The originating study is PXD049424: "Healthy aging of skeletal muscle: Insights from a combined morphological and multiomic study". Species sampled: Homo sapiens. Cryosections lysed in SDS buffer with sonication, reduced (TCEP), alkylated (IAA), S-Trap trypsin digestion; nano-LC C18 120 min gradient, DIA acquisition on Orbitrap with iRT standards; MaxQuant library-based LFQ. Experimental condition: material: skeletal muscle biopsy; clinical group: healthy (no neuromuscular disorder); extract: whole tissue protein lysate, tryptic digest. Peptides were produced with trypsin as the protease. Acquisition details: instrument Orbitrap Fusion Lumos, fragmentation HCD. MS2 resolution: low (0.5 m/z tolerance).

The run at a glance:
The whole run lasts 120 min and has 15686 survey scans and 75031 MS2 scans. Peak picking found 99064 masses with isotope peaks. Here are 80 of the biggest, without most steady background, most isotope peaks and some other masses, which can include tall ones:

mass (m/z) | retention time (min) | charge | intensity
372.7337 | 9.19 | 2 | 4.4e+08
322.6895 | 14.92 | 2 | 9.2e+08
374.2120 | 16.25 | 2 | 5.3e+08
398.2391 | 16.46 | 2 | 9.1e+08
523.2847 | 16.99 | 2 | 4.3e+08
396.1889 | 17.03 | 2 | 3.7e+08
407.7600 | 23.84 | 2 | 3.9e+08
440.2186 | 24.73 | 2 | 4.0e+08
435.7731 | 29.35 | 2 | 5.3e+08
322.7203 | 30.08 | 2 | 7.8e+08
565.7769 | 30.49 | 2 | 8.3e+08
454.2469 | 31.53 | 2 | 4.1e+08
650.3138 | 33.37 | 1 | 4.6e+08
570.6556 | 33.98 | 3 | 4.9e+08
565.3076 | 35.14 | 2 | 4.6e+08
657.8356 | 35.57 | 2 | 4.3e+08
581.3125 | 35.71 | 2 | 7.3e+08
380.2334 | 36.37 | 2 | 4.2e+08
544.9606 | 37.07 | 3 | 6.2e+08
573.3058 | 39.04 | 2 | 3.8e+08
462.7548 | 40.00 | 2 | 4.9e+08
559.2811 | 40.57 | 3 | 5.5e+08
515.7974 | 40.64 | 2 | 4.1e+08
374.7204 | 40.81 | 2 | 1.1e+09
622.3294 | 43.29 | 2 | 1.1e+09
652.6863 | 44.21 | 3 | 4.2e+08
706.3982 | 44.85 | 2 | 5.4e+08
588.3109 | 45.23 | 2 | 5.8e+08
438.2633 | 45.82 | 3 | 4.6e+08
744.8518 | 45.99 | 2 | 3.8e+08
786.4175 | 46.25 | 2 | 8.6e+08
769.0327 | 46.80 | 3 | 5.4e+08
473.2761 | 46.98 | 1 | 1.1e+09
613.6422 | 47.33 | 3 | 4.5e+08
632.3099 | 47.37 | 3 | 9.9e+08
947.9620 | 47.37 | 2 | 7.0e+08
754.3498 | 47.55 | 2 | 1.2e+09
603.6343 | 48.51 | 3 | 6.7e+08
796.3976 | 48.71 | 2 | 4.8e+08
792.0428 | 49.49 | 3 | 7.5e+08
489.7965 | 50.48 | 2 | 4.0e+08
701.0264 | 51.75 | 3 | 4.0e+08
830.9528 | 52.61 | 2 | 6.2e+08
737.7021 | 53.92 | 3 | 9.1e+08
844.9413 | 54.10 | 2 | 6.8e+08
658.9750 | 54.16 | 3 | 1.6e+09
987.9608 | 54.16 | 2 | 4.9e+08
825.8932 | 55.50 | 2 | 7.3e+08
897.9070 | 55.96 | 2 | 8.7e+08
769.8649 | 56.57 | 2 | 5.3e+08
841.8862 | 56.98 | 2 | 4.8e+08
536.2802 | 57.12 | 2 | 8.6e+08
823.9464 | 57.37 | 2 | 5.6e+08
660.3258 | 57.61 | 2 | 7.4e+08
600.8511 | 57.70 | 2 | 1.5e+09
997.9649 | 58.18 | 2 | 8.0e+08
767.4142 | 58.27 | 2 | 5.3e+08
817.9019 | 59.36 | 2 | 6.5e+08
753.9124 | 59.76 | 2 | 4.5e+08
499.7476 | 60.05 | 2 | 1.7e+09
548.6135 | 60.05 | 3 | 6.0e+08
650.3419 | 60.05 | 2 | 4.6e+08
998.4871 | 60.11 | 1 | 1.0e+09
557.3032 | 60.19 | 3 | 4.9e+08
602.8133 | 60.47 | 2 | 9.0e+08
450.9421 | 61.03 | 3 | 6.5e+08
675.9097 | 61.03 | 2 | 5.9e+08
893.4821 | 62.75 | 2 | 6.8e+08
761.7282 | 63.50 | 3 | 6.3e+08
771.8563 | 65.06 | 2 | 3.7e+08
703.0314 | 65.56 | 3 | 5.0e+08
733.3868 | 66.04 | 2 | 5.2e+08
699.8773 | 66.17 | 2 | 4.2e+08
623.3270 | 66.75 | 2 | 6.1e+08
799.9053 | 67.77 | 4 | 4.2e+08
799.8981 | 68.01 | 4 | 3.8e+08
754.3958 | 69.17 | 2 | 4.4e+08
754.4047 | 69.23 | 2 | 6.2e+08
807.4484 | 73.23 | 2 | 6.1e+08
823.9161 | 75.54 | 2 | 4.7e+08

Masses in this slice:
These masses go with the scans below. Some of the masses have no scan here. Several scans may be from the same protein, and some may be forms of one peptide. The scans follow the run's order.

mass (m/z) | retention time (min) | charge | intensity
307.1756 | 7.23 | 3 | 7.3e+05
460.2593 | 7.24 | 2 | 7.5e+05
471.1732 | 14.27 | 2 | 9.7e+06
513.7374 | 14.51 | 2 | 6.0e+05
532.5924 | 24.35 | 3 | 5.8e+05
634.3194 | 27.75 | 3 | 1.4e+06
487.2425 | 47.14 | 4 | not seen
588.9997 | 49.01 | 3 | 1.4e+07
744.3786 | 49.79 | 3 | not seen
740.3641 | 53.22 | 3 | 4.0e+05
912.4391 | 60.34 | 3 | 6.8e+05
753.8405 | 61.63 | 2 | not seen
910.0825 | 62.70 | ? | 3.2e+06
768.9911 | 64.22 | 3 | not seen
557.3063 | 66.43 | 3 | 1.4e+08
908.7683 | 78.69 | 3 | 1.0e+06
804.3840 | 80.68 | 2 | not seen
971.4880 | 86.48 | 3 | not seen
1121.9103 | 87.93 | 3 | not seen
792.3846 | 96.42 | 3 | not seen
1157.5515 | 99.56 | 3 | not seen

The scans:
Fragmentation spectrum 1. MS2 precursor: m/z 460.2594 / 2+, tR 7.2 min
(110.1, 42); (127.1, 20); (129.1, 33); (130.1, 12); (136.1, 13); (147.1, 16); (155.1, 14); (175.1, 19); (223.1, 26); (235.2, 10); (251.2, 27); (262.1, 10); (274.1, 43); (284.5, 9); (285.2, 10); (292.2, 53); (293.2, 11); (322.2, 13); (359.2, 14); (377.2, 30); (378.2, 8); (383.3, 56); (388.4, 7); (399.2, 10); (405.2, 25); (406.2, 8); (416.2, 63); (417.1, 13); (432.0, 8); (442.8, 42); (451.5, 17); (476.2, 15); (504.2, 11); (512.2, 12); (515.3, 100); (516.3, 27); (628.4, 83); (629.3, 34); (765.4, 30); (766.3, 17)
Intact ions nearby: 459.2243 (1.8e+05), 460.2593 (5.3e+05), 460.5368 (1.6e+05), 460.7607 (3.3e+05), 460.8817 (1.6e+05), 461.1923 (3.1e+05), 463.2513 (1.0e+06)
Identified fragments: 110.1 imm H | 127.1 a2 | 155.1 b2 | 175.1 y1 | 262.1 y2 | 274.1 b3-18 | 292.2 b3 | 359.2 y3 | 383.3 y7^2 | 399.2 y4-17 | 405.2 b4 | 406.2 b4 M+1 | 416.2 y4 | 417.1 y4 M+1 | 432.0 y8^2 | 451.5 parent-18^2 | 504.2 b5 | 515.3 y5 | 516.3 y5 M+1 | 628.4 y6 | 629.3 y6 M+1 | 765.4 y7 | 766.3 y7 M+1
Putative peptide: GPHLVGPSR
Match probability: 0.99
Runners-up: -
Protein: Ryanodine receptor 1 (RYR1, P21817)

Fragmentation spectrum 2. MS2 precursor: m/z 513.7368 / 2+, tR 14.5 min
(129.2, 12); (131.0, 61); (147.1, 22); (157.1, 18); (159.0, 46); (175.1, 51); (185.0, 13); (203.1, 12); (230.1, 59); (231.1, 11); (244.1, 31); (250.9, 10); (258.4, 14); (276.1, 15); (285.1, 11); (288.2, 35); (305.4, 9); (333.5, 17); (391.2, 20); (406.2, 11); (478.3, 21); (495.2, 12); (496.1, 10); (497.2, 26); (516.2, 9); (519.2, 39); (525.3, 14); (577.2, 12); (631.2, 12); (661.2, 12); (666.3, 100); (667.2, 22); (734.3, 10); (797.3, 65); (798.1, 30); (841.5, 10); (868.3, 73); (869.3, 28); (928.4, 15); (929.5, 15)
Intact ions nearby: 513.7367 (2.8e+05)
Identified fragments: 131.0 a2 | 157.1 y1-18 | 159.0 b2 | 175.1 y1 | 230.1 b3 | 391.2 y3 | 519.2 y4 | 666.3 y5 | 667.2 y5 M+1 | 797.3 y6 | 798.1 y6 M+1 | 868.3 y7 | 869.3 y7 M+1
Putative peptide: SAAMFQSER
Match probability: 0.99
Runners-up: -
Protein: Ryanodine receptor 1 (RYR1, P21817)

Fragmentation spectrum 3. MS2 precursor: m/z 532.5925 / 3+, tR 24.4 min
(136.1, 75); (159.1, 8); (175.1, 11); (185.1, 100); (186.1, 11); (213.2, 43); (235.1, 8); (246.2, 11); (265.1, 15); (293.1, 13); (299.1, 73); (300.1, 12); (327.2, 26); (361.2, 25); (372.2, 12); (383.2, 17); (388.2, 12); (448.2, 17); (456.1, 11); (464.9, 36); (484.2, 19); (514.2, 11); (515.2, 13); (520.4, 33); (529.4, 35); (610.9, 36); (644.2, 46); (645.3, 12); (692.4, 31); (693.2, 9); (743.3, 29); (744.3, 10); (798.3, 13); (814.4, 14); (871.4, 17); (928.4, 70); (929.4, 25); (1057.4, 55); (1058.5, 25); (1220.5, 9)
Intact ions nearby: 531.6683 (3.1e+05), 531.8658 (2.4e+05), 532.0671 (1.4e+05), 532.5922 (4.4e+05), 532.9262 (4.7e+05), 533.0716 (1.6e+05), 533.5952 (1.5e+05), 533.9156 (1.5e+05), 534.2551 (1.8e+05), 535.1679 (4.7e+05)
Identified fragments: 136.1 imm Y | 175.1 y1 | 185.1 a2 | 213.2 b2 | 246.2 y2 | 372.2 y6^2 | 383.2 y3 | 464.9 y9^2 | 484.2 y4 | 520.4 y10-18^2 | 529.4 y10^2 | 610.9 y11^2 | 644.2 y5 | 645.3 y5 M+1 | 692.4 y12^2 | 743.3 y6 | 744.3 y6 M+1 | 814.4 y7 | 871.4 y8 | 928.4 y9 | 929.4 y9 M+1 | 1057.4 y10 | 1058.5 y10 M+1 | 1220.5 y11
Putative peptide: LVYYEGGAVC(+57.02)THAR
Match probability: 0.99
Runners-up: -
Protein: Ryanodine receptor 1 (RYR1, P21817)

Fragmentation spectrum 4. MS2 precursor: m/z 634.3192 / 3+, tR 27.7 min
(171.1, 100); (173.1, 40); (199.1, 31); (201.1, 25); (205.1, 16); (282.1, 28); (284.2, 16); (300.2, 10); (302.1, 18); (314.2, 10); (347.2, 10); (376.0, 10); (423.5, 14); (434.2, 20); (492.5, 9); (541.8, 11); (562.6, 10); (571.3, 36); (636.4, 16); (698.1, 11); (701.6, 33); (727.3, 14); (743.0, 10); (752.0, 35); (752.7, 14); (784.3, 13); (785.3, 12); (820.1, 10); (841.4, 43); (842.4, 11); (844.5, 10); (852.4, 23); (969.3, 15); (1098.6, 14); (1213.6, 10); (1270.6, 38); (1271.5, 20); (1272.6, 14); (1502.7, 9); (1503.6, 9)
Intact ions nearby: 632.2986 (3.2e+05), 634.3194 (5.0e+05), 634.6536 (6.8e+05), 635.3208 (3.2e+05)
Identified fragments: 171.1 a2 | 199.1 b2 | 300.2 b3 | 347.2 y3 | 434.2 y4 | 571.3 y5 | 701.6 y13^2 | 743.0 y14-18^2 | 752.0 y14^2 | 784.3 y7 | 841.4 y8 | 842.4 y8 M+1 | 852.4 y16^2 | 1098.6 y10 | 1213.6 y11 | 1270.6 y12 | 1271.5 y12 M+1 | 1502.7 y14 | 1503.6 y14 M+1
Putative peptide: VVTVTMGDEQGNVHSSLK
Match probability: 0.99
Runners-up: -
Protein: Ryanodine receptor 1 (RYR1, P21817)

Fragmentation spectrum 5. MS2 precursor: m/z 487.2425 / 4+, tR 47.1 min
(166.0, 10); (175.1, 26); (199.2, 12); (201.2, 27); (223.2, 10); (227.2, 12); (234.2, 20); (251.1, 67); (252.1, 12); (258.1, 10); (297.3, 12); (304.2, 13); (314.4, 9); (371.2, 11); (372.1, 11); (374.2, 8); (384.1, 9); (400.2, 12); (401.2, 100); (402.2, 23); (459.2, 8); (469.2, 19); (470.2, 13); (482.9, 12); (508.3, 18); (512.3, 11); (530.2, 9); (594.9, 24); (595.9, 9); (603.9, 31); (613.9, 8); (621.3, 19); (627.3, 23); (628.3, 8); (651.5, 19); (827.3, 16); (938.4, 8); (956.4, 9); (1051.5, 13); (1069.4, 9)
Identified fragments: 175.1 y1 | 201.2 y3^2 | 223.2 a2 | 251.1 b2 | 304.2 y2 | 314.4 y5^2 | 371.2 y9^3 or y6^2 | 374.2 b9^3 | 384.1 y3-17 | 401.2 y3 | 402.2 y3 M+1 | 508.3 b4 | 512.3 y4-18 | 530.2 y4 | 594.9 b10-18^2 | 603.9 b10^2 | 613.9 y10^2 | 621.3 b5 | 627.3 y5 | 628.3 y5 M+1 | 651.5 b11-18^2 | 827.3 y7
Putative peptide: LHPC(+57.02)LVDFHSLPEPER
Match probability: 0.90
Runners-up: -
Protein: Ryanodine receptor 1 (RYR1, P21817)

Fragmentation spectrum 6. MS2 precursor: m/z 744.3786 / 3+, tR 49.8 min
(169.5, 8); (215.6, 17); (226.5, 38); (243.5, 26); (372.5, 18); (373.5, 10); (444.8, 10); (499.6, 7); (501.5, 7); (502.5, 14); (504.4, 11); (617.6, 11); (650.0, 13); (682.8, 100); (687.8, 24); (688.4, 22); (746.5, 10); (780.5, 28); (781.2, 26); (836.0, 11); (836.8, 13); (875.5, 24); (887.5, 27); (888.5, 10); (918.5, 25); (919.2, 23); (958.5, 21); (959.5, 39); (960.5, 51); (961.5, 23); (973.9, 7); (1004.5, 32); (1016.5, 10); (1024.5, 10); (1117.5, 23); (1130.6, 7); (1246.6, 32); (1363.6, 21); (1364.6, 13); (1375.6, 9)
Identified fragments: 682.8 y11^2 | 687.8 y17^3 | 780.5 y13^2 | 836.0 y14-18^2 | 887.5 y7 | 888.5 y7 M+1 | 918.5 y15^2 | 1024.5 y8 | 1363.6 y11 | 1364.6 y11 M+1
Putative peptide: GLPQFEPVPLEHPHYEVSR
Match probability: 0.90
Runners-up: -
Protein: Ryanodine receptor 1 (RYR1, P21817)

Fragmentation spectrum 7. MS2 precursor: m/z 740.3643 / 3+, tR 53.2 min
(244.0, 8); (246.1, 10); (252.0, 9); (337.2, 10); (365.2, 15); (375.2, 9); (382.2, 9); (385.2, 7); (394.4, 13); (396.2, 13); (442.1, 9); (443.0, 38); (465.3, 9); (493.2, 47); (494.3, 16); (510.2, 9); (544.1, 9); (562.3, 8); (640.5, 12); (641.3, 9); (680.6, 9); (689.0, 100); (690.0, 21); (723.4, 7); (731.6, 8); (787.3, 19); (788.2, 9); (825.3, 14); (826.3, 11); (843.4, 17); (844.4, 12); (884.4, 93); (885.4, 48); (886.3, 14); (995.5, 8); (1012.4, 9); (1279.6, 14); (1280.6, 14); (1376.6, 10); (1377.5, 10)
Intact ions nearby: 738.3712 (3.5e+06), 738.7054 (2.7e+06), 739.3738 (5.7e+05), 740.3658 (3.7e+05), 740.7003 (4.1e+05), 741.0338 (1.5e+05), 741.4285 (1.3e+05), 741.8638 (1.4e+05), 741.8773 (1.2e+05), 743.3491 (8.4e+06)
Identified fragments: 244.0 b2-18 | 246.1 y2 | 375.2 y3 | 385.2 y7-18^2 | 394.4 y7^2 | 443.0 y8^2 | 510.2 b11-18^2 | 544.1 b6-18 | 562.3 b6 | 640.5 y12^2 | 689.0 y13^2 | 787.3 y7 | 788.2 y7 M+1 | 825.3 b9-18 | 843.4 b9 | 844.4 b9 M+1 | 884.4 y8 | 885.4 y8 M+1 | 995.5 y9-17 | 1012.4 y9 | 1279.6 y12 | 1280.6 y12 M+1 | 1376.6 y13 | 1377.5 y13 M+1
Putative peptide: C(+57.02)TAGATPLAPPGLQPPAEDEAR
Match probability: 0.90
Runners-up: -
Protein: Ryanodine receptor 1 (RYR1, P21817)

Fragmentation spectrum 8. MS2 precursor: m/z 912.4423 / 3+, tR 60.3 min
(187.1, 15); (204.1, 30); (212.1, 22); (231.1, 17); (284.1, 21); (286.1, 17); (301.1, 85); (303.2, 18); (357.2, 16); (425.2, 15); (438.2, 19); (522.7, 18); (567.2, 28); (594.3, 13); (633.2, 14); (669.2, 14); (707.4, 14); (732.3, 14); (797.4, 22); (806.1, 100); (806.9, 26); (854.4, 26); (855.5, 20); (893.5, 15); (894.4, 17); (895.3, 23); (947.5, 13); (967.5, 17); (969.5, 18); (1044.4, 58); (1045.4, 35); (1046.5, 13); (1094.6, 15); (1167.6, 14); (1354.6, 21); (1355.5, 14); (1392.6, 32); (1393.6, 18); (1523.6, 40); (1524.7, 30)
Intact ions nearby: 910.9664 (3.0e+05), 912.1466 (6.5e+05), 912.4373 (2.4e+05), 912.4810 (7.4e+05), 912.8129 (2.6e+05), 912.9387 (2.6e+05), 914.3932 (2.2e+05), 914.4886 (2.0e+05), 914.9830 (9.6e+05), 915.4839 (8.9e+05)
Identified fragments: 187.1 a2 | 303.2 b6^2 | 357.2 a4 | 522.7 y9^2 | 633.2 y5 | 732.3 y6 | 806.1 y14^2 | 854.4 a8 | 894.4 b16^2 | 947.5 y8 | 967.5 a9 | 1044.4 y9 | 1045.4 y9 M+1
Putative peptide: TLLGYGYNIEPPDQEPSQVENQSR selected as M+1
Match probability: 0.60
Runners-up: -
Protein: Ryanodine receptor 1 (RYR1, P21817), if the peptide is right

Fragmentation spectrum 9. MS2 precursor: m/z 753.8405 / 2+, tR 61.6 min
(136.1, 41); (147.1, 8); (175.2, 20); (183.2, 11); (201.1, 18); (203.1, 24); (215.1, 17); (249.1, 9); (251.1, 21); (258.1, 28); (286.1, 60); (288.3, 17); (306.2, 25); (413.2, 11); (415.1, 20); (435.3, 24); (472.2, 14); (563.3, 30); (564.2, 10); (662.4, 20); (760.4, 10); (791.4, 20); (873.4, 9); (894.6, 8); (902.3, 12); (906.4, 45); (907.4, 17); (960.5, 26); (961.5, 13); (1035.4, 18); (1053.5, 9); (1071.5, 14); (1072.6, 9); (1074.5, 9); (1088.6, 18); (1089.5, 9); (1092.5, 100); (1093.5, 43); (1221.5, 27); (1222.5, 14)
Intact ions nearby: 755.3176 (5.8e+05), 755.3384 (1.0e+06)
Identified fragments: 175.2 y1 | 215.1 b2 | 258.1 a3 | 286.1 b3 | 288.3 y2 | 415.1 b4 | 435.3 y3 | 472.2 b5 | 563.3 y4 | 564.2 y4 M+1 | 662.4 y5 | 791.4 y6 | 906.4 y7 | 907.4 y7 M+1 | 1035.4 y8 | 1074.5 y9-18 | 1092.5 y9 | 1093.5 y9 M+1 | 1221.5 y10 | 1222.5 y10 M+1
Putative peptide: (+42.01)-GDAEGEDEVQFLR
Match probability: 0.99
Runners-up: -
Protein: Ryanodine receptor 1 (RYR1, P21817)

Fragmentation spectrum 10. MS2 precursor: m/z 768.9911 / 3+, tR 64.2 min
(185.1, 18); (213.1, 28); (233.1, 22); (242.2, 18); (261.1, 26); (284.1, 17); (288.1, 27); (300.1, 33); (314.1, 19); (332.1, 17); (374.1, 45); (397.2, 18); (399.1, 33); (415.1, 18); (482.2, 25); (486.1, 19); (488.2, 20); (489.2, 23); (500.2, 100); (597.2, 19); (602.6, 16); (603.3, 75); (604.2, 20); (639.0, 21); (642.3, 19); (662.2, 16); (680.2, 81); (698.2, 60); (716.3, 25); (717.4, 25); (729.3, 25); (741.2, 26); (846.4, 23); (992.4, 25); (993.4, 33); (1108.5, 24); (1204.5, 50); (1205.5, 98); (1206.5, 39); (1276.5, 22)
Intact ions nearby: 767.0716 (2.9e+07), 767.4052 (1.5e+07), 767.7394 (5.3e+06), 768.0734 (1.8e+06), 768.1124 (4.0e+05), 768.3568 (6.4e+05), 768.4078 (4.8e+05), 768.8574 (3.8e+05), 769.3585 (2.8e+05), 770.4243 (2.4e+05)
Identified fragments: 488.2 y4 | 603.3 y12^2 | 642.3 y6 | 729.3 y7 | 1204.5 y12
Putative peptide: C(+57.02)SNC(+57.02)YMVWGGDFVSPGQQGR
Match probability: 0.90
Runners-up: -
Protein: Ryanodine receptor 1 (RYR1, P21817)

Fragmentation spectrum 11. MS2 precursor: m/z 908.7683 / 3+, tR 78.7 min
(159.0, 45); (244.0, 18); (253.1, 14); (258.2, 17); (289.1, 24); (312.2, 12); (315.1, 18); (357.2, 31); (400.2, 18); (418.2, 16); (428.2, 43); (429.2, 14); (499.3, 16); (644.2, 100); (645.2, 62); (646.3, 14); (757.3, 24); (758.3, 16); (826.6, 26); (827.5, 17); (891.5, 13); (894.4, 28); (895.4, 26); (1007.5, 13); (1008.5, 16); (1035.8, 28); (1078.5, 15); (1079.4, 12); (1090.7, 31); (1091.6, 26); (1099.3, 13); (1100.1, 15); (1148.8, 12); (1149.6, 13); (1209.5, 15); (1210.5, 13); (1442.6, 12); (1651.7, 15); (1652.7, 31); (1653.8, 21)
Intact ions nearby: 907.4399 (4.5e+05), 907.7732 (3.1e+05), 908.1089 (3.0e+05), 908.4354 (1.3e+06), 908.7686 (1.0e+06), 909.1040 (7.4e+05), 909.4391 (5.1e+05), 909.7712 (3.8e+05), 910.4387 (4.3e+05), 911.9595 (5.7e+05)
Identified fragments: 159.0 imm W | 289.1 y2 | 357.2 b3 | 400.2 y3-18 or a4 | 418.2 y3 | 428.2 b4 | 429.2 b4 M+1 | 499.3 a5 | 644.2 y5 | 757.3 y6 | 826.6 y14^2 | 894.4 y7 | 1007.5 y8 | 1035.8 y17^2 | 1078.5 y9 | 1079.4 y9 M+1 | 1090.7 y18-18^2 | 1099.3 y18^2 | 1148.8 y19^2 | 1209.5 y10 | 1210.5 y10 M+1 | 1651.7 y14
Putative peptide: LGWAVQC(+57.02)Q(+0.98)EPLTMMALHIPEENR
Match probability: 0.30
Runners-up: LGWAVQ(+0.98)C(+57.02)QEPLTMMALHIPEENR (0.10)
These differ only in where the modification sits.
Protein: Ryanodine receptor 1 (RYR1, P21817), if the peptide is right

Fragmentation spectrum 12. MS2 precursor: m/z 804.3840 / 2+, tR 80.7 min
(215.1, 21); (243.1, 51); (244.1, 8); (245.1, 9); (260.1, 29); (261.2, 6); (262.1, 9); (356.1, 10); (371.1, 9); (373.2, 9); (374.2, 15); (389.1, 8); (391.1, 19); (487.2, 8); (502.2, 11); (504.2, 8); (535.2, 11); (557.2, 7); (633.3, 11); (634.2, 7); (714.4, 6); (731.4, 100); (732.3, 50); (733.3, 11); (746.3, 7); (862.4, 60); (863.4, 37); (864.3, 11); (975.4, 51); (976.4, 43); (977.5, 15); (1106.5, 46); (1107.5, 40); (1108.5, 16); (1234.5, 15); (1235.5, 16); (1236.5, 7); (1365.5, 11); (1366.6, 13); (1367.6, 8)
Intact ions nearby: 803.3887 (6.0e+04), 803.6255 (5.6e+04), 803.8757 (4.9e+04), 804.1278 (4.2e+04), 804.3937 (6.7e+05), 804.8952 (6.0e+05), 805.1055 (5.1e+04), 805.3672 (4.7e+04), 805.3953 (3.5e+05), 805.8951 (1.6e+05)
Identified fragments: 215.1 a2 | 243.1 b2 | 245.1 y2-17 | 262.1 y2 | 356.1 b3-18 | 374.2 b3 | 502.2 b4 | 535.2 y4 | 633.3 b5 | 714.4 y6-17 | 731.4 y6 | 732.3 y6 M+1 | 746.3 b6 | 862.4 y7 | 863.4 y7 M+1 | 975.4 y8 | 1106.5 y9 | 1107.5 y9 M+1 | 1234.5 y10 | 1365.5 y11
Putative peptide: LEMQMLMPVSWSR
Match probability: 0.90
Runners-up: -
Protein: Ryanodine receptor 1 (RYR1, P21817)

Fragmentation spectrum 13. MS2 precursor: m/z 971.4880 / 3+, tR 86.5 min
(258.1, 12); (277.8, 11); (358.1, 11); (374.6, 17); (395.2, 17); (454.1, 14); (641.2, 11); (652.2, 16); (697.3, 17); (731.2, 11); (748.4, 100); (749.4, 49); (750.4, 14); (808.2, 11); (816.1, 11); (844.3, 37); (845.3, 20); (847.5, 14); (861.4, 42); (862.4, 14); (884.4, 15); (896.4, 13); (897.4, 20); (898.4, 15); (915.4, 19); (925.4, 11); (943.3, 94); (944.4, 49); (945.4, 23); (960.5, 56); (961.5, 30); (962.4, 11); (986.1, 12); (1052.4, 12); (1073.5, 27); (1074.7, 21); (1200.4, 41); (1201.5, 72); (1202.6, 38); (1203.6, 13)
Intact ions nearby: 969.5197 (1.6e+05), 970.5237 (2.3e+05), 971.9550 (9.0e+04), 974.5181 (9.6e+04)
Identified fragments: 277.8 y4^2 | 374.6 y6^2 | 697.3 b6 | 731.2 y6-17 | 748.4 y6 | 749.4 y6 M+1 | 844.3 b7 | 845.3 b7 M+1 | 847.5 b15-18^2 | 861.4 y7 | 862.4 y7 M+1 | 925.4 b8-18 | 943.3 b8 | 944.4 b8 M+1 | 960.5 y8 | 961.5 y8 M+1 | 1073.5 y9 | 1200.4 b10 | 1201.5 y10 | 1202.6 y10 M+1
Putative peptide: C(+39.99)LSHTDFVPC(+57.02)PVDTVQIVLPPHLER
Match probability: 0.35
Runners-up: -
Protein: Ryanodine receptor 1 (RYR1, P21817), if the peptide is right

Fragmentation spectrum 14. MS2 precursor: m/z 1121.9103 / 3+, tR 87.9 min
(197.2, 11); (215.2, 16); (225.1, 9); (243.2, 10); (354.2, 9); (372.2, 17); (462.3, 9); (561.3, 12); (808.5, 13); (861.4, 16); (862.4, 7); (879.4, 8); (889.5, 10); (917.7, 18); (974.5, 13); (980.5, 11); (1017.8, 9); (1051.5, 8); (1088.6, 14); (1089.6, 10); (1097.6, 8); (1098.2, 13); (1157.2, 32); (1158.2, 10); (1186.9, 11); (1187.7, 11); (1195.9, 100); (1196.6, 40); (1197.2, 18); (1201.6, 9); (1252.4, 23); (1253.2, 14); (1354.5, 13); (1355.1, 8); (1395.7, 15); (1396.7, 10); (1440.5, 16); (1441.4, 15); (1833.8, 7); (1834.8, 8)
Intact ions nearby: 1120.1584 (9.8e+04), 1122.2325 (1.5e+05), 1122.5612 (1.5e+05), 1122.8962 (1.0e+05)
Identified fragments: 215.2 a2 | 225.1 b2-18 | 243.2 b2 | 354.2 b3-18 | 372.2 b3 | 462.3 y4 | 561.3 y5 | 861.4 y8 or b8 | 917.7 y18^2 | 974.5 y9 or b9 | 1017.8 y20^2 | 1088.6 y10 | 1089.6 y10 M+1 | 1097.6 y21^2 | 1195.9 y23^2 or b23^2 | 1201.6 y11 | 1252.4 y24^2 or b24^2 | 1354.5 y26^2 | 1395.7 y13 | 1396.7 y13 M+1 | 1440.5 y28^2 | 1833.8 y18 | 1834.8 y18 M+1
Putative peptide: EIEIGDGFLPVC(+57.02)SLGPGQVGHLNLGQDVSSLR
Match probability: 0.99
Runners-up: -
Protein: Ryanodine receptor 1 (RYR1, P21817)

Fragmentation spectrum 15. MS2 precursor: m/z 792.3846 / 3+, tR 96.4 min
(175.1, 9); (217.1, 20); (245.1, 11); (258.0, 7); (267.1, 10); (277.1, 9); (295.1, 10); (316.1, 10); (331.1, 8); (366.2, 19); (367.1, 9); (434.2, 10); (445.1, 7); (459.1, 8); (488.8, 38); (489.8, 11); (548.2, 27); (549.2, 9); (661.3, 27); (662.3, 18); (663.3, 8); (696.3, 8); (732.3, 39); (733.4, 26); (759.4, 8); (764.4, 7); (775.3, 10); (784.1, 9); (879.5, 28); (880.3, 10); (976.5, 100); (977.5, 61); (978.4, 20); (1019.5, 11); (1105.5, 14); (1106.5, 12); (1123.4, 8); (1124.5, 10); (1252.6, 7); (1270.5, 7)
Identified fragments: 175.1 y1 | 267.1 a2 | 277.1 b2-18 | 295.1 b2 | 331.1 y5^2 | 366.2 b3 | 434.2 y3 | 488.8 y8^2 | 548.2 y4 | 549.2 y4 M+1 | 661.3 y5 | 696.3 b6 | 732.3 y6 | 775.3 y13-17^2 or y13-18^2 | 784.1 y13^2 | 879.5 y7 | 880.3 y7 M+1 | 976.5 y8 | 977.5 y8 M+1 | 1105.5 y9 | 1123.4 b10 | 1270.5 b11
Putative peptide: FFAIC(+57.02)GLQEGFEPFAINMQR
Match probability: 0.99
Runners-up: -
Protein: Ryanodine receptor 1 (RYR1, P21817)

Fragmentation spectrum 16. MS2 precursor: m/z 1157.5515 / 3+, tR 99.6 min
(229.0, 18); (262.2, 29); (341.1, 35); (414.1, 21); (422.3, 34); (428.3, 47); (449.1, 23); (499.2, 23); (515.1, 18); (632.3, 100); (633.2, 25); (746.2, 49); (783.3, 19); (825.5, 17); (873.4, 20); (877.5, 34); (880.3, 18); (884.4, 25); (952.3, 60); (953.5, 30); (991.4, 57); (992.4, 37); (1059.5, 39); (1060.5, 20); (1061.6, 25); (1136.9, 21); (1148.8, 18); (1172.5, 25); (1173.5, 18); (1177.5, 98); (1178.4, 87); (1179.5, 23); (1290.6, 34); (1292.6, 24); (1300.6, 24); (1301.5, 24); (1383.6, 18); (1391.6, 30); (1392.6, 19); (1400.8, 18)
Identified fragments: 262.2 y2 | 414.1 b3 | 422.3 y3 | 499.2 a4 | 632.3 y5 | 633.2 y5 M+1 | 746.2 y6 | 873.4 b8 | 877.5 y7 | 991.4 y8 | 992.4 y8 M+1 | 1059.5 b10 | 1060.5 b10 M+1 | 1172.5 b11 | 1173.5 b11 M+1 | 1177.5 y9 | 1178.4 y9 M+1 | 1290.6 y10 | 1300.6 b12 | 1391.6 y11 | 1392.6 y11 M+1
Putative peptide: YLHLSTASGELQVDASFMQTLWNMNPIC(+57.02)SR selected as M+1
Match probability: 0.95
Runners-up: -
Protein: Ryanodine receptor 1 (RYR1, P21817)

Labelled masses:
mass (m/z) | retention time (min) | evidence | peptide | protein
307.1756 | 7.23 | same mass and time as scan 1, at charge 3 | GPHLVGPSR | RYR1
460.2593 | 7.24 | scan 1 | GPHLVGPSR | RYR1
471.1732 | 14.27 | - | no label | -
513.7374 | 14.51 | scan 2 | SAAMFQSER | RYR1
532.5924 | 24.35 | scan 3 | LVYYEGGAVC(+57.02)THAR | RYR1
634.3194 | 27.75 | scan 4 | VVTVTMGDEQGNVHSSLK | RYR1
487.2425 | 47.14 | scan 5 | LHPC(+57.02)LVDFHSLPEPER | RYR1
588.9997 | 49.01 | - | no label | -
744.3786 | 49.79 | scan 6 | GLPQFEPVPLEHPHYEVSR | RYR1
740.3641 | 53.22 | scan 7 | C(+57.02)TAGATPLAPPGLQPPAEDEAR | RYR1
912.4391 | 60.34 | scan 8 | TLLGYGYNIEPPDQEPSQVENQSR selected as M+1 (uncertain) | RYR1, if the peptide is right
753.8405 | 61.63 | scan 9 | (+42.01)-GDAEGEDEVQFLR | RYR1
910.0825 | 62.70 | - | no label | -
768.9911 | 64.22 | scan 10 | C(+57.02)SNC(+57.02)YMVWGGDFVSPGQQGR | RYR1
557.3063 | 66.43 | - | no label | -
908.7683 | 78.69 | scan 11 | LGWAVQC(+57.02)Q(+0.98)EPLTMMALHIPEENR (only a guess) | RYR1, if the peptide is right
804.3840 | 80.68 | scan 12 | LEMQMLMPVSWSR | RYR1
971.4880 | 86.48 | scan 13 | C(+39.99)LSHTDFVPC(+57.02)PVDTVQIVLPPHLER (only a guess) | RYR1, if the peptide is right
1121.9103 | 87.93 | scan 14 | EIEIGDGFLPVC(+57.02)SLGPGQVGHLNLGQDVSSLR | RYR1
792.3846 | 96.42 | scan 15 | FFAIC(+57.02)GLQEGFEPFAINMQR | RYR1
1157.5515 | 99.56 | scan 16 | YLHLSTASGELQVDASFMQTLWNMNPIC(+57.02)SR selected as M+1 | RYR1

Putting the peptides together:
- Scans 1, 2, 3, 4, 5, 6, 7, 9, 10, 12, 14, 15 and 16: 13 peptides of Ryanodine receptor 1 (RYR1, P21817). These scans cover residues 2-14, 178-207, 243-256, 835-843, 902-917, 1180-1231, 1240-1258, 1302-1323, 1470-1507, 1575-1583 and 1594-1606 of its 5038 residues. Scans 8, 11 and 13 may belong here too.